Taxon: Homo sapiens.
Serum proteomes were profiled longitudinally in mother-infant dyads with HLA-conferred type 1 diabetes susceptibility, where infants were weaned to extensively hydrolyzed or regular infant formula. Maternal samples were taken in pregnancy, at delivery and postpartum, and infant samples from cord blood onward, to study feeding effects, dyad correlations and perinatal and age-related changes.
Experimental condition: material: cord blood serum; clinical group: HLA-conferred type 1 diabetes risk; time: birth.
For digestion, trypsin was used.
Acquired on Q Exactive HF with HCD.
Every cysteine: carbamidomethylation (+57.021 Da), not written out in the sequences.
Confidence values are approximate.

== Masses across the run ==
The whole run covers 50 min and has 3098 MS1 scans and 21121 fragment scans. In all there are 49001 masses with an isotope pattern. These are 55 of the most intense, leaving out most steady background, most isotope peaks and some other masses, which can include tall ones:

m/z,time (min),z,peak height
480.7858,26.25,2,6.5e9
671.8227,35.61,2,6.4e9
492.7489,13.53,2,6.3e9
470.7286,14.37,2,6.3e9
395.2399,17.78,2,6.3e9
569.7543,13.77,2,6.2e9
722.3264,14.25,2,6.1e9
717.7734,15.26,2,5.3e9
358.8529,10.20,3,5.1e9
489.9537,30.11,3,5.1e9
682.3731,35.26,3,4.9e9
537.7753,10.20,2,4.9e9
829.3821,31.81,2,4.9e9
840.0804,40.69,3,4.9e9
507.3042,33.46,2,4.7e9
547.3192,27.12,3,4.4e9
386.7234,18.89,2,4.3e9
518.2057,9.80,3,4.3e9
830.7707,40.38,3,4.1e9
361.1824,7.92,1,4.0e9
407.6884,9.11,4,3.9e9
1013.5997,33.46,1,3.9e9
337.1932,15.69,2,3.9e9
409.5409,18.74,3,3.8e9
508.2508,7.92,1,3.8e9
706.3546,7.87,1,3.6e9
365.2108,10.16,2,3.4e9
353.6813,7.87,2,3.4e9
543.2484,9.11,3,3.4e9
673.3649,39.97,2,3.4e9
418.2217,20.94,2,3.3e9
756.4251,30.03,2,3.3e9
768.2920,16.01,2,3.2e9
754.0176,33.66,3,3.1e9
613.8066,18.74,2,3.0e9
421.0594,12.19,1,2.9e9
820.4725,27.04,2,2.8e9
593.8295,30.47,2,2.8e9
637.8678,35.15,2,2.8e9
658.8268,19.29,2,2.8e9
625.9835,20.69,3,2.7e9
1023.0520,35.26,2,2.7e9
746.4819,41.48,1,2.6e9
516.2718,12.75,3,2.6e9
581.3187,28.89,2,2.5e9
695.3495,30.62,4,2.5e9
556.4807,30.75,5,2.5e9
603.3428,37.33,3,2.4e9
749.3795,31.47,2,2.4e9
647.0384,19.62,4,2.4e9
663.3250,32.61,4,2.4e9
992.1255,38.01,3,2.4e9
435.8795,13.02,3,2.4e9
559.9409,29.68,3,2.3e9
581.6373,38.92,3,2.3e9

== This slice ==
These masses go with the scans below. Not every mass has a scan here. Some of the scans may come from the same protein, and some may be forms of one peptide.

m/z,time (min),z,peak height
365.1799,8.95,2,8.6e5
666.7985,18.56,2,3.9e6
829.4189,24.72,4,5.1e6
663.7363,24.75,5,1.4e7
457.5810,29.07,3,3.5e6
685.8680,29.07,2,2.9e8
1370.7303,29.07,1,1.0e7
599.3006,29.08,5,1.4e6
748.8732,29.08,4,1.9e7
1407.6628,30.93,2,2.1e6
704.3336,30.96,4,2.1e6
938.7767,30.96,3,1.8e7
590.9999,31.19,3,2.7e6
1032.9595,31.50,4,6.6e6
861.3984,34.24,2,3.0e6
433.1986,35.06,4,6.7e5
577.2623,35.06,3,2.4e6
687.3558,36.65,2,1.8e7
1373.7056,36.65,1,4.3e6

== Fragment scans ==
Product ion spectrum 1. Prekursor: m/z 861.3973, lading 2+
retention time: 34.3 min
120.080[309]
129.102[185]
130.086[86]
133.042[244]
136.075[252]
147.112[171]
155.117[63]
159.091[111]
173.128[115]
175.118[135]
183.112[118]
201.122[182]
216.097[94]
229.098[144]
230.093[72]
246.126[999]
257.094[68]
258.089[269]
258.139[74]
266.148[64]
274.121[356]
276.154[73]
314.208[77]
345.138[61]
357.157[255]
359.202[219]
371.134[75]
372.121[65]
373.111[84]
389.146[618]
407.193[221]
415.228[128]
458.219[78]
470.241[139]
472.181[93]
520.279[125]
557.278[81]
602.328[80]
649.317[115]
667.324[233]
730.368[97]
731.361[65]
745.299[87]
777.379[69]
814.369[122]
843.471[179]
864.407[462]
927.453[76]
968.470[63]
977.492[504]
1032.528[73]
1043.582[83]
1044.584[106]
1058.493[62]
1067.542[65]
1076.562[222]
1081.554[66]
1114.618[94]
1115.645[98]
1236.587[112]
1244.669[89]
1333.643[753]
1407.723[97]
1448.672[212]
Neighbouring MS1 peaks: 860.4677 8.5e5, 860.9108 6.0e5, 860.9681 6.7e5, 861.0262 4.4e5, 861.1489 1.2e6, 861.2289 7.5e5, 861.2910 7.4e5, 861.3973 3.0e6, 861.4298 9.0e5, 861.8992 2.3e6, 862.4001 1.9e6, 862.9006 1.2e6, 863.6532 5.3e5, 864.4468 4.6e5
Leading candidate: CLDPCVISQEIMEK
Match probability: 0.99
Assigned peaks:
ion	m/z
y1-H2O	129.102
y1-NH3	130.086
a1	133.042
y1	147.112
internal-IS-CO	173.128
internal-IS-H2O	183.112
internal-IS	201.122
internal-SQ	216.097
internal-PC-CO	230.093
a2	246.126
internal-PC	258.089
y2-H2O	258.139
b2	274.121
y2	276.154
internal-SQE	345.138
internal-PCV	357.157
b3-H2O	371.134
b3	389.146
y3	407.193
internal-ISQE	458.219
internal-PCVI	470.241
internal-DPCV	472.181
y4	520.279
y5	649.317
y11²⁺	667.324
b6	745.299
y6	777.379
y7	864.407
y8	977.492
y9	1076.562
y10	1236.587
y11	1333.643
y12	1448.672

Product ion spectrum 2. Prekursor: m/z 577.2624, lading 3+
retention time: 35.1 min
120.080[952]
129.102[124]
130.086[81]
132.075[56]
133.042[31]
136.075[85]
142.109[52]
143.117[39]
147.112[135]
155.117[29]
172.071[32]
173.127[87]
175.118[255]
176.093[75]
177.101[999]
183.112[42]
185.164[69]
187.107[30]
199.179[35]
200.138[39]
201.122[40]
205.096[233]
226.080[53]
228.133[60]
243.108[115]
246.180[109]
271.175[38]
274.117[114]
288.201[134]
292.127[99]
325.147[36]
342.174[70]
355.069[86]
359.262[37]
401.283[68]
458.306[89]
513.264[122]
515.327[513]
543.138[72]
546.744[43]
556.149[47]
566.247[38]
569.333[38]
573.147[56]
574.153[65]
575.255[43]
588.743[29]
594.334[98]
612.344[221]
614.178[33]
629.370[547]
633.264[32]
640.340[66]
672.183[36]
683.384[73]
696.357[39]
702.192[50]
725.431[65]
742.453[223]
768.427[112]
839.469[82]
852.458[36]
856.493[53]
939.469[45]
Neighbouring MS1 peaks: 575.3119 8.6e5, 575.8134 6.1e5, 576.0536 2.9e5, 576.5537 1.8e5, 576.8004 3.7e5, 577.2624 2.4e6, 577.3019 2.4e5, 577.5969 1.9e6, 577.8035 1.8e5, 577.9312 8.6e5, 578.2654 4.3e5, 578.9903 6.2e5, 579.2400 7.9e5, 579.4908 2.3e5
Leading candidate: GFSLDEATNLNGGLLR with an iron(III) ion in place of three protons (+52.911 Da); the site is not settled
Match probability: 0.90
Assigned peaks:
ion	m/z
imm. F	120.080
internal-NG	172.071
internal-SL-CO	173.127
y1	175.118
a2	177.101
internal-SL-H2O	183.112
internal-NL-CO	200.138
internal-SL	201.122
b2	205.096
internal-NL	228.133
y2-NH3	271.175
b3-H2O	274.117
y2	288.201
b3	292.127
internal-NLN	342.174
y3	401.283
y4	458.306
y5	515.327
b5	573.147
y6-NH3	612.344
y6	629.370
b6	702.192
y7-NH3	725.431
y7	742.453
y8-NH3	839.469
y8	856.493

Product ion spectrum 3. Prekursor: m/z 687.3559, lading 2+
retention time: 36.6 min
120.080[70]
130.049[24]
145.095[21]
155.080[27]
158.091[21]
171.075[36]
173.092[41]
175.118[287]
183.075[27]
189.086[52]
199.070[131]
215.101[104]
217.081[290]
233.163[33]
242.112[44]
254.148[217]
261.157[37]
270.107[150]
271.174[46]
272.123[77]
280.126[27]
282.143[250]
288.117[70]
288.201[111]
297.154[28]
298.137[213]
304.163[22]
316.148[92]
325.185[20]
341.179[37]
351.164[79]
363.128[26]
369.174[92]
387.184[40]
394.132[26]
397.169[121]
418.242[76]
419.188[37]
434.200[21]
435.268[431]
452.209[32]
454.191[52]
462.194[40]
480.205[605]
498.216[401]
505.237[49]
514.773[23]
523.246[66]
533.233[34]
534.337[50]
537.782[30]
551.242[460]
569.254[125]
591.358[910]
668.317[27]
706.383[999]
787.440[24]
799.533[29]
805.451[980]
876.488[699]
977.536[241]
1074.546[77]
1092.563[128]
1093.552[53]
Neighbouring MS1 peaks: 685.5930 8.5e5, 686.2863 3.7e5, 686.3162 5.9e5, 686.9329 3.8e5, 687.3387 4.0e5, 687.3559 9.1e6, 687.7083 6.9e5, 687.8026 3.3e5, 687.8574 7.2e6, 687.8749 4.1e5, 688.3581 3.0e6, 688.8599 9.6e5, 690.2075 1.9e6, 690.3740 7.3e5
Leading candidate: (pyro)-QAVDTAVDGVFIR
Match probability: 0.99
Assigned peaks:
ion	m/z
imm. F	120.080
internal-TA-CO	145.095
a2	155.080
y1-NH3	158.091
internal-TA	173.092
y1	175.118
b2	183.075
internal-DT-CO	189.086
internal-DT-H2O	199.070
internal-VD	215.101
internal-DT	217.081
internal-FI-CO	233.163
a3	254.148
internal-FI	261.157
internal-DTA-H2O	270.107
y2-NH3	271.174
internal-VDG	272.123
b3	282.143
internal-DTA	288.117
y2	288.201
internal-VDT-H2O	298.137
internal-GVF	304.163
internal-VDT	316.148
a4	369.174
internal-AVDT	387.184
b4	397.169
y3-NH3	418.242
internal-DGVF	419.188
y3	435.268
b5-H2O	480.205
b5	498.216
y4	534.337
y10-H2O²⁺	537.782
b6-H2O	551.242
b6	569.254
y5	591.358
b7	668.317
y6	706.383
y7-H2O	787.440
y7	805.451
y8	876.488
y9	977.536
y10-H2O	1074.546
y10	1092.563

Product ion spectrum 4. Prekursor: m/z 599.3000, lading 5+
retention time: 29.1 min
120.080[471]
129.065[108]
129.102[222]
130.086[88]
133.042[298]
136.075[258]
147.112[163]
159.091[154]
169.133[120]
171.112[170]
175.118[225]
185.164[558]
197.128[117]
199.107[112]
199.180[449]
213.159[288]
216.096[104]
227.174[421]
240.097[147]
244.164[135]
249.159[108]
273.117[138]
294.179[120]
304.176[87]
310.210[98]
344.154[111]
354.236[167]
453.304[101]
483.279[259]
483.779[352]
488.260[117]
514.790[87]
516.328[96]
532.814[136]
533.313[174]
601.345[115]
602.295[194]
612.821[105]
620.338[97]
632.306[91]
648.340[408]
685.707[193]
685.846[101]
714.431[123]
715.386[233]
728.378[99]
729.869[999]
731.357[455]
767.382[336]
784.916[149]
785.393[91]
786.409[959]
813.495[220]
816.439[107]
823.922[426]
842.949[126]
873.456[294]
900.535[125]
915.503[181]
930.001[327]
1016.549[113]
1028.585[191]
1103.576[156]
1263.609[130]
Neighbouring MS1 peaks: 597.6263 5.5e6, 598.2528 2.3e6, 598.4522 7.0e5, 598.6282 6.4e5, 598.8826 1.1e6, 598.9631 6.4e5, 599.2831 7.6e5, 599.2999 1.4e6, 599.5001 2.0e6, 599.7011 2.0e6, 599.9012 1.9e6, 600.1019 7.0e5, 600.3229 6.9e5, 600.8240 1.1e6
Leading candidate: VLFRPTVSQQQSCPTCSTSLLNGHFK
Match probability: 0.99
Assigned peaks:
ion	m/z
imm. F	120.080
y1-H2O	129.102
y1-NH3	130.086
imm. C(cam)	133.042
y1	147.112
a2	185.164
b2	213.159
y2	294.179
internal-SQQ	344.154
y4	488.260
b9²⁺	514.790
b4	516.328
y5	602.295
y11²⁺	632.306
b6	714.431
y6	715.386
y13²⁺	731.357
b7	813.495
b8	900.535
y8	915.503
y9	1016.549
b9	1028.585
y10	1103.576
y11	1263.609

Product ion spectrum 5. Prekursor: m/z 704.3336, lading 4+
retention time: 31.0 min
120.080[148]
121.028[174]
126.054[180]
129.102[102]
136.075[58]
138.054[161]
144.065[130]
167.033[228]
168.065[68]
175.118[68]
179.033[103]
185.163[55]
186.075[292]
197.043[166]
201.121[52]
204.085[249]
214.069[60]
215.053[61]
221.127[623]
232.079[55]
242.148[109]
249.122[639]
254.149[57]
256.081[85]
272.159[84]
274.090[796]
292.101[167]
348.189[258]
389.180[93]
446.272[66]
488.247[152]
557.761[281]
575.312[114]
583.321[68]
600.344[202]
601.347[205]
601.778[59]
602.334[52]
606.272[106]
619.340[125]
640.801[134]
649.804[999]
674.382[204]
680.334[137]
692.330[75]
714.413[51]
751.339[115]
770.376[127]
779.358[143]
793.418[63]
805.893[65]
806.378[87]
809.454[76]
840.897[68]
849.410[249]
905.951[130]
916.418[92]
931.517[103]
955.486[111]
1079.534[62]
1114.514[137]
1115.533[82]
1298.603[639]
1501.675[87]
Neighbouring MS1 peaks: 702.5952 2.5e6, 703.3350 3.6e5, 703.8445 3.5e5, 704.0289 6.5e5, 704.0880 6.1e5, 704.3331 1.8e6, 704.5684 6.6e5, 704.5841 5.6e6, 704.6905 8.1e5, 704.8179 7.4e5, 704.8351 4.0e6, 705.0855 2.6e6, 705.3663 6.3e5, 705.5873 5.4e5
Leading candidate: TFVLSALQPSPTHSSSNTQR with O-linked sugar of composition HexNAc1Hex1NeuAc1 (+656.228 Da); the site is not settled
Match probability: 0.90
Assigned peaks:
ion	m/z
imm. F	120.080
ox HexNAc fragment	138.054
ox HexNAc fragment	144.065
ox HexNAc-2H2O	168.065
y1	175.118
ox HexNAc-H2O	186.075
internal-LS	201.121
ox HexNAc	204.085
a2	221.127
internal-LQ	242.148
b2	249.122
internal-LSA-H2O	254.149
internal-LSA	272.159
ox NeuAc-H2O	274.090
ox NeuAc	292.101
b3	348.189
y10²⁺	557.761
b6	619.340
y12-H2O²⁺	640.801
y12²⁺	649.804
y6	692.330
b7-H2O	714.413
y14²⁺	770.376
y7	779.358
y15²⁺	805.893
y16-NH3²⁺	840.897
y16²⁺	849.410
y17²⁺	905.951
y8	916.418
y18²⁺	955.486
Y0²⁺	1079.534
y10	1114.514
y12	1298.603

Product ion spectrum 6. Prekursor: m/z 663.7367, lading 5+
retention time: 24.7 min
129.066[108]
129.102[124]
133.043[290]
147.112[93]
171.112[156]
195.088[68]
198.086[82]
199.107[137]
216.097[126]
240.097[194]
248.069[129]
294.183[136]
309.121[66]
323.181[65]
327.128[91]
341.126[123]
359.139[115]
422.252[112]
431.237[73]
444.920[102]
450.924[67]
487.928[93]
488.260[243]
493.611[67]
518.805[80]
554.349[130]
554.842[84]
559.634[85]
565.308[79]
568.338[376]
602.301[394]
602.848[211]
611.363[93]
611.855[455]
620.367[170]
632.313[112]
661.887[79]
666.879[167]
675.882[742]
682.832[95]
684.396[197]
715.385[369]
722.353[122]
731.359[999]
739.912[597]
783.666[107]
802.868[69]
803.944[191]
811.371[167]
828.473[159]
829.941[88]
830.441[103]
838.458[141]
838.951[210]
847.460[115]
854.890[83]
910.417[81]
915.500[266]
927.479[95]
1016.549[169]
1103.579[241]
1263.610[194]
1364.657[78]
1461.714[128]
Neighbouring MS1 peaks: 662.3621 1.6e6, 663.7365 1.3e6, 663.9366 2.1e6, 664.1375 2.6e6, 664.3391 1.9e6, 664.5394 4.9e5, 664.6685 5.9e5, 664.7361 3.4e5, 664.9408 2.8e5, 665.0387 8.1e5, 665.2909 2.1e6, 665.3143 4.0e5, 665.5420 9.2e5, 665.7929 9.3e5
Relative to scan 4, this peptide measures about 322.18 Da heavier. Shared peaks include that scan's y5, y6, y8, y9, y10, y11, y11²⁺ and y13²⁺. Shifted by that mass, divided by the ion's charge: scan 4's b9²⁺ to 675.882 (b12²⁺ here).
Leading candidate: KGHVLFRPTVSQQQSCPTCSTSLLNGHFK
Match probability: 0.99
Assigned peaks:
ion	m/z
y1-H2O	129.102
imm. C(cam)	133.043
y1	147.112
internal-PT-CO	171.112
internal-GH	195.088
internal-SQ-H2O	198.086
internal-PT	199.107
internal-SQ	216.097
internal-SC	248.069
y2	294.183
b3	323.181
internal-CPT-H2O	341.126
internal-CPT	359.139
b4	422.252
y3	431.237
b12³⁺	450.924
y4	488.260
b13³⁺	493.611
b9²⁺	518.805
b15³⁺	565.308
b10²⁺	568.338
y5	602.301
b11-H2O²⁺	602.848
b11²⁺	611.855
y11²⁺	632.313
b12-H2O²⁺	666.879
b12²⁺	675.882
y12²⁺	682.832
y6	715.385
y13-H2O²⁺	722.353
y13²⁺	731.359
b13²⁺	739.912
y14-NH3²⁺	802.868
b14²⁺	803.944
y14²⁺	811.371
y7	828.473
b15-H2O²⁺	838.458
b15-NH3²⁺	838.951
b15²⁺	847.460
y15²⁺	854.890
y8	915.500
b16²⁺	927.479
y9	1016.549
y10	1103.579
y11	1263.610
y12	1364.657
y13	1461.714

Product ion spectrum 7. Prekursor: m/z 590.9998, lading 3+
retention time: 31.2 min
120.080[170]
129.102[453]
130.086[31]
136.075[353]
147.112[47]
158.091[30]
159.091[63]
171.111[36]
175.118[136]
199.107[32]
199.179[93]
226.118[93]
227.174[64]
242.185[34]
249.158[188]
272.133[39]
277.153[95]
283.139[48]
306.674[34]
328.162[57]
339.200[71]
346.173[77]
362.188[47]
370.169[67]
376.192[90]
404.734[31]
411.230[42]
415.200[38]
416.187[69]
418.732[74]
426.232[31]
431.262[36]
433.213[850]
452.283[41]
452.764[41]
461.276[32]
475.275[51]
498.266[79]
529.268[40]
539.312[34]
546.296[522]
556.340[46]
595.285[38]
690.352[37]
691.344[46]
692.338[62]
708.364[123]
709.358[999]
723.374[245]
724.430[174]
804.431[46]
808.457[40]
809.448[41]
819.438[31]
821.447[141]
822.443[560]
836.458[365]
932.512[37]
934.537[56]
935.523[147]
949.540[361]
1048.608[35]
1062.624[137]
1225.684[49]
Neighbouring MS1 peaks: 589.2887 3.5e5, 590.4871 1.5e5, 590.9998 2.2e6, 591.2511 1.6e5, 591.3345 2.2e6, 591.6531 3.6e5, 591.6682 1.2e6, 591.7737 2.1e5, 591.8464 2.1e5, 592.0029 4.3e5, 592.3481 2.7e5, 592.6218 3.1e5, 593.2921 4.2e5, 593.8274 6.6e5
Leading candidate: KPGQSPQLLIYLGSNR
Match probability: 0.99
Assigned peaks:
ion	m/z
imm. Y	136.075
y1-NH3	158.091
internal-LG	171.111
y1	175.118
internal-LL-CO	199.179
internal-PQ	226.118
internal-LL	227.174
internal-IY-CO	249.158
y2-NH3	272.133
internal-IY	277.153
internal-PGQ	283.139
internal-PQL	339.200
b7²⁺	362.188
internal-PGQS	370.169
y3	376.192
b4	411.230
y4-H2O	415.200
y4-NH3	416.187
b8²⁺	418.732
internal-SPQL	426.232
y4	433.213
internal-PQLL	452.283
b9²⁺	475.275
b5	498.266
y5-NH3	529.268
y5	546.296
y6-H2O	691.344
y6-NH3	692.338
y6	709.358
b7	723.374
y7-H2O	804.431
a8	808.457
b8-NH3	819.438
y7	822.443
b8	836.458
b9-NH3	932.512
y8	935.523
b9	949.540
y9	1048.608
b10	1062.624
b11	1225.684

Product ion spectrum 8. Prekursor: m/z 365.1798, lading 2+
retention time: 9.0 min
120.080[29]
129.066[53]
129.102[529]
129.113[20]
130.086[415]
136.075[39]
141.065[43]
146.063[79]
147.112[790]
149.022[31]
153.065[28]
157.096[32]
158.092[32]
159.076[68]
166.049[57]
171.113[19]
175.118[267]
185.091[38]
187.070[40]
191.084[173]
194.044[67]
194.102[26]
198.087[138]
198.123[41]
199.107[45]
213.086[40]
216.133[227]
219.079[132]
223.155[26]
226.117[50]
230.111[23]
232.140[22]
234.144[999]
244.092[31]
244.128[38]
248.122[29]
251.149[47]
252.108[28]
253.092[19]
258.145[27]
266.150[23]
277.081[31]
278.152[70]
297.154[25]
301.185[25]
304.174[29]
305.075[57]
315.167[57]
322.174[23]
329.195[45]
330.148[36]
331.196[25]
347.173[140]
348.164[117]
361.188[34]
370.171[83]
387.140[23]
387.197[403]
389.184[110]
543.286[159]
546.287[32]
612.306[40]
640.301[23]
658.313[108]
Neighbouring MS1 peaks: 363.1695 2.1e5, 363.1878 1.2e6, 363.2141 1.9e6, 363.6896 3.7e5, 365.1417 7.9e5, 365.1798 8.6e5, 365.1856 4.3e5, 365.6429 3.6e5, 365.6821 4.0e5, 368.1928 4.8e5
Leading candidate: AS(fo)GVPDR
Match probability: 0.85
Assigned peaks:
ion	m/z
imm. R	129.113
y1-NH3	158.092
a2	159.076
y1	175.118
b2	187.070
b3	244.092
y3-NH3	370.171
y3	387.197
y5	543.286
y6-H2O	640.301
y6	658.313

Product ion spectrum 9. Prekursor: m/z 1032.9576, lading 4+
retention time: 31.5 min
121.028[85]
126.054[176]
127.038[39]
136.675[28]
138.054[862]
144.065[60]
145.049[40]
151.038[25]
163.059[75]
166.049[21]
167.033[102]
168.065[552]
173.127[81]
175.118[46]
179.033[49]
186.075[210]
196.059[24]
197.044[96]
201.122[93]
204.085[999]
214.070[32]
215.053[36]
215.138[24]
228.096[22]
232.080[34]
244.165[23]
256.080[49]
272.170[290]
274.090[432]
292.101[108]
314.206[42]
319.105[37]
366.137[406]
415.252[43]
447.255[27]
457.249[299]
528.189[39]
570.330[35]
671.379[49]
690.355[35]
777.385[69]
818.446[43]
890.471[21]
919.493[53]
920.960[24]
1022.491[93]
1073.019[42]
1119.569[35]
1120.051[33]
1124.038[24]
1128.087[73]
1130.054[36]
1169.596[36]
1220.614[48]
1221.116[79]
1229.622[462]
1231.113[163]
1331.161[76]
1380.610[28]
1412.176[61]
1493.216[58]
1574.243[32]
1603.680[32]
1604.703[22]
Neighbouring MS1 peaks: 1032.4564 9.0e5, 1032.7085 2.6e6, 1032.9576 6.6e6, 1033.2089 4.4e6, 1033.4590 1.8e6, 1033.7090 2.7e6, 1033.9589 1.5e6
Leading candidate: TVLTPATNHMGN(HexNAc3Hex6NeuAc1)VTFTIPANR via the M+1 peak
Match probability: 0.90
Assigned peaks:
ion	m/z
ox HexNAc fragment	138.054
ox HexNAc fragment	144.065
ox HexNAc-2H2O	168.065
a2	173.127
y1	175.118
ox HexNAc-H2O	186.075
b2	201.122
ox HexNAc	204.085
internal-LT	215.138
ox NeuAc-H2O	274.090
ox NeuAc	292.101
b3	314.206
ox HexHexNAc	366.137
b4	415.252
y4	457.249
ox Hex2HexNAc	528.189
y5	570.330
y6	671.379
y14-H2O²⁺	777.385
y7	818.446
y8	919.493
y17²⁺	920.960
Y1²⁺	1229.622
Y2²⁺	1331.161
Y3²⁺	1412.176
Y4²⁺	1493.216
Y5²⁺	1574.243

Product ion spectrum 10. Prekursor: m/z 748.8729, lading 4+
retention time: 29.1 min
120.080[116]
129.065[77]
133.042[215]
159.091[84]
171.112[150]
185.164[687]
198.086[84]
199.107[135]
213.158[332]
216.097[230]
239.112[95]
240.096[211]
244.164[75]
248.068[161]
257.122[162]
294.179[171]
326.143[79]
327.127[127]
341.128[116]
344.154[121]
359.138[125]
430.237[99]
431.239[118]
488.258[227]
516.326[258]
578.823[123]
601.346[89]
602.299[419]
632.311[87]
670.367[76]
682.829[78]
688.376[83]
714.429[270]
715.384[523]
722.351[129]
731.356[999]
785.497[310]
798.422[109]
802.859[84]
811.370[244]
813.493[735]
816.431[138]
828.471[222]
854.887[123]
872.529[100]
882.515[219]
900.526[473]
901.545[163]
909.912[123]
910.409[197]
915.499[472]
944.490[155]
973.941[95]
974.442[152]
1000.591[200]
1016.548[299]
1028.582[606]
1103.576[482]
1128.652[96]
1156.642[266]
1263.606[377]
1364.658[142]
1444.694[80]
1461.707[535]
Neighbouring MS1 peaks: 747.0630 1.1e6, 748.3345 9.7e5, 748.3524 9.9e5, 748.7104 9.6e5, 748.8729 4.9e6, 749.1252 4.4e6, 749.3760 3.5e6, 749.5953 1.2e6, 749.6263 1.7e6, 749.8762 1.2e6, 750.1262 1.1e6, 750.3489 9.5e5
The same neutral mass as scan 4, at another charge and at about the same time. Shared peaks include that scan's y5, y6, y8, y9, y10, y11, y11²⁺ and y13²⁺.
Leading candidate: VLFRPTVSQQQSCPTCSTSLLNGHFK
Match probability: 0.99
Assigned peaks:
ion	m/z
imm. F	120.080
imm. C(cam)	133.042
internal-PT-CO	171.112
a2	185.164
internal-SQ-H2O	198.086
internal-PT	199.107
b2	213.158
internal-SQ	216.097
internal-SC	248.068
internal-QQ	257.122
y2	294.179
internal-SQQ-H2O	326.143
internal-CPT-H2O	341.128
internal-SQQ	344.154
internal-CPT	359.138
y3	431.239
y4	488.258
b4	516.326
b10²⁺	578.823
y5	602.299
y11²⁺	632.311
y12²⁺	682.829
b6	714.429
y6	715.384
y13-H2O²⁺	722.351
y13²⁺	731.356
a7	785.497
y14-NH3²⁺	802.859
y14²⁺	811.370
b7	813.493
y7	828.471
y15²⁺	854.887
a8	872.529
b8-H2O	882.515
b8	900.526
y16-H2O²⁺	909.912
y16-NH3²⁺	910.409
y8	915.499
y17-H2O²⁺	973.941
y17-H2O²⁺ isotope	974.442
a9	1000.591
y9	1016.548
b9	1028.582
y10	1103.576
a10	1128.652
b10	1156.642
y11	1263.606
y12	1364.658
y13	1461.707

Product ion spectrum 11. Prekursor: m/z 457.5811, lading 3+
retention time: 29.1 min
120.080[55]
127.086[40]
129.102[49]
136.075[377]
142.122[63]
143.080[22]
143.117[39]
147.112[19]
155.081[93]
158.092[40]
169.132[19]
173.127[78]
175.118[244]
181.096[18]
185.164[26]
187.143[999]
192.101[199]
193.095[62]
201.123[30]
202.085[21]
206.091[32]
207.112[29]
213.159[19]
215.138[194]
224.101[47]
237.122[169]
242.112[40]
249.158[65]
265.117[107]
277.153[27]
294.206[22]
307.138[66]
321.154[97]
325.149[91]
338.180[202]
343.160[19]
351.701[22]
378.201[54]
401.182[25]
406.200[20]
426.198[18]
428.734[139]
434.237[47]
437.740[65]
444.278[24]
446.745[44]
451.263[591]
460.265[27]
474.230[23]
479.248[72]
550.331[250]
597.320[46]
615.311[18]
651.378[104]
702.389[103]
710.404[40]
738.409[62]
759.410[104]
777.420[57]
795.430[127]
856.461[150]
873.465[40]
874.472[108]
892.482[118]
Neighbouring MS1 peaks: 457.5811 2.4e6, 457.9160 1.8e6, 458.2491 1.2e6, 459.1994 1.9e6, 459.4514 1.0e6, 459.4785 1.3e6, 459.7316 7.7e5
Leading candidate: TIYTPGSTVLYR
Match probability: 0.99
Assigned peaks:
ion	m/z
internal-PG-CO	127.086
imm. Y	136.075
internal-PG	155.081
y1-NH3	158.092
internal-TV-CO	173.127
y1	175.118
internal-VL-CO	185.164
a2	187.143
internal-TV	201.123
internal-VL	213.159
b2	215.138
internal-PGS-H2O	224.101
internal-YT-CO	237.122
internal-PGS	242.112
internal-IY-CO	249.158
internal-YT	265.117
internal-IY	277.153
y2-NH3	321.154
y2	338.180
internal-TPGS	343.160
b3	378.201
y3-NH3	434.237
y8-H2O²⁺	437.740
y8²⁺	446.745
y3	451.263
b4	479.248
y4	550.331
b6-H2O	615.311
y5	651.378
y6	738.409
y7-H2O	777.420
y7	795.430
y8-H2O	874.472
y8	892.482

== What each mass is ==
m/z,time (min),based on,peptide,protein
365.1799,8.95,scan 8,AS(fo)GVPDR,IGKV2D-28 (or a close relative)
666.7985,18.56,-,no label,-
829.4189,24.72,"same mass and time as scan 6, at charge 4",KGHVLFRPTVSQQQSCPTCSTSLLNGHFK,ITIH1
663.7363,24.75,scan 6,KGHVLFRPTVSQQQSCPTCSTSLLNGHFK,ITIH1
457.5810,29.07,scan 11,TIYTPGSTVLYR,C3
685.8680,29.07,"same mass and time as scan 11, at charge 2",TIYTPGSTVLYR,C3
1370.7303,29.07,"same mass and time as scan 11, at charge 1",TIYTPGSTVLYR,C3
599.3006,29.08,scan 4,VLFRPTVSQQQSCPTCSTSLLNGHFK,ITIH1
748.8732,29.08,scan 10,VLFRPTVSQQQSCPTCSTSLLNGHFK,ITIH1
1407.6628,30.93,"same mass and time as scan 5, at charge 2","TFVLSALQPSPTHSSSNTQR plus O-linked sugar of composition HexNAc1Hex1NeuAc1 (+656.228 Da), site not determined",ITIH1
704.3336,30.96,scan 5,TFVLSALQPSPTHSSSNTQR with O-linked sugar of composition HexNAc1Hex1NeuAc1 (+656.228 Da) (unlocalised),ITIH1
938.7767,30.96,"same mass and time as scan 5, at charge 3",TFVLSALQPSPTHSSSNTQR + O-linked sugar of composition HexNAc1Hex1NeuAc1 (+656.228 Da) (site open),ITIH1
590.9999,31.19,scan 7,KPGQSPQLLIYLGSNR,IGKV2D-28
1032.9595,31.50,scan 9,TVLTPATNHMGN(HexNAc3Hex6NeuAc1)VTFTIPANR via the M+1 peak,C3
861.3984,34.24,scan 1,CLDPCVISQEIMEK,CFHR2
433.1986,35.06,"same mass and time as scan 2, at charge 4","GFSLDEATNLNGGLLR, carrying an iron(III) ion in place of three protons (+52.911 Da) at an undetermined site",ITIH1
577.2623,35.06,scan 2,GFSLDEATNLNGGLLR with an iron(III) ion in place of three protons (+52.911 Da); the site is not settled,ITIH1
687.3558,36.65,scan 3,(pyro)-QAVDTAVDGVFIR,ITIH1
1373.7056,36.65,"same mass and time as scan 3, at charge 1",(pyro)-QAVDTAVDGVFIR,ITIH1

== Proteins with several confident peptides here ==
- Scans 2, 3, 4, 5, 6 and 10: 5 peptides of Inter-alpha-trypsin inhibitor heavy chain H1 (ITIH1, P19827). These scans cover residues 42-54, 229-257, 361-376 and 642-661 of its 911 residues.
- Scans 7 and 8: 2 peptides of Immunoglobulin kappa variable 2D-28 (IGKV2D-28, P01615). These scans cover residues 64-86 of its 120 residues. 1 of the peptides could also come from a close relative.
- Scans 9 and 11: 2 peptides of Complement C3 (C3, P01024). These scans cover residues 74-94 and 137-148 of its 1663 residues.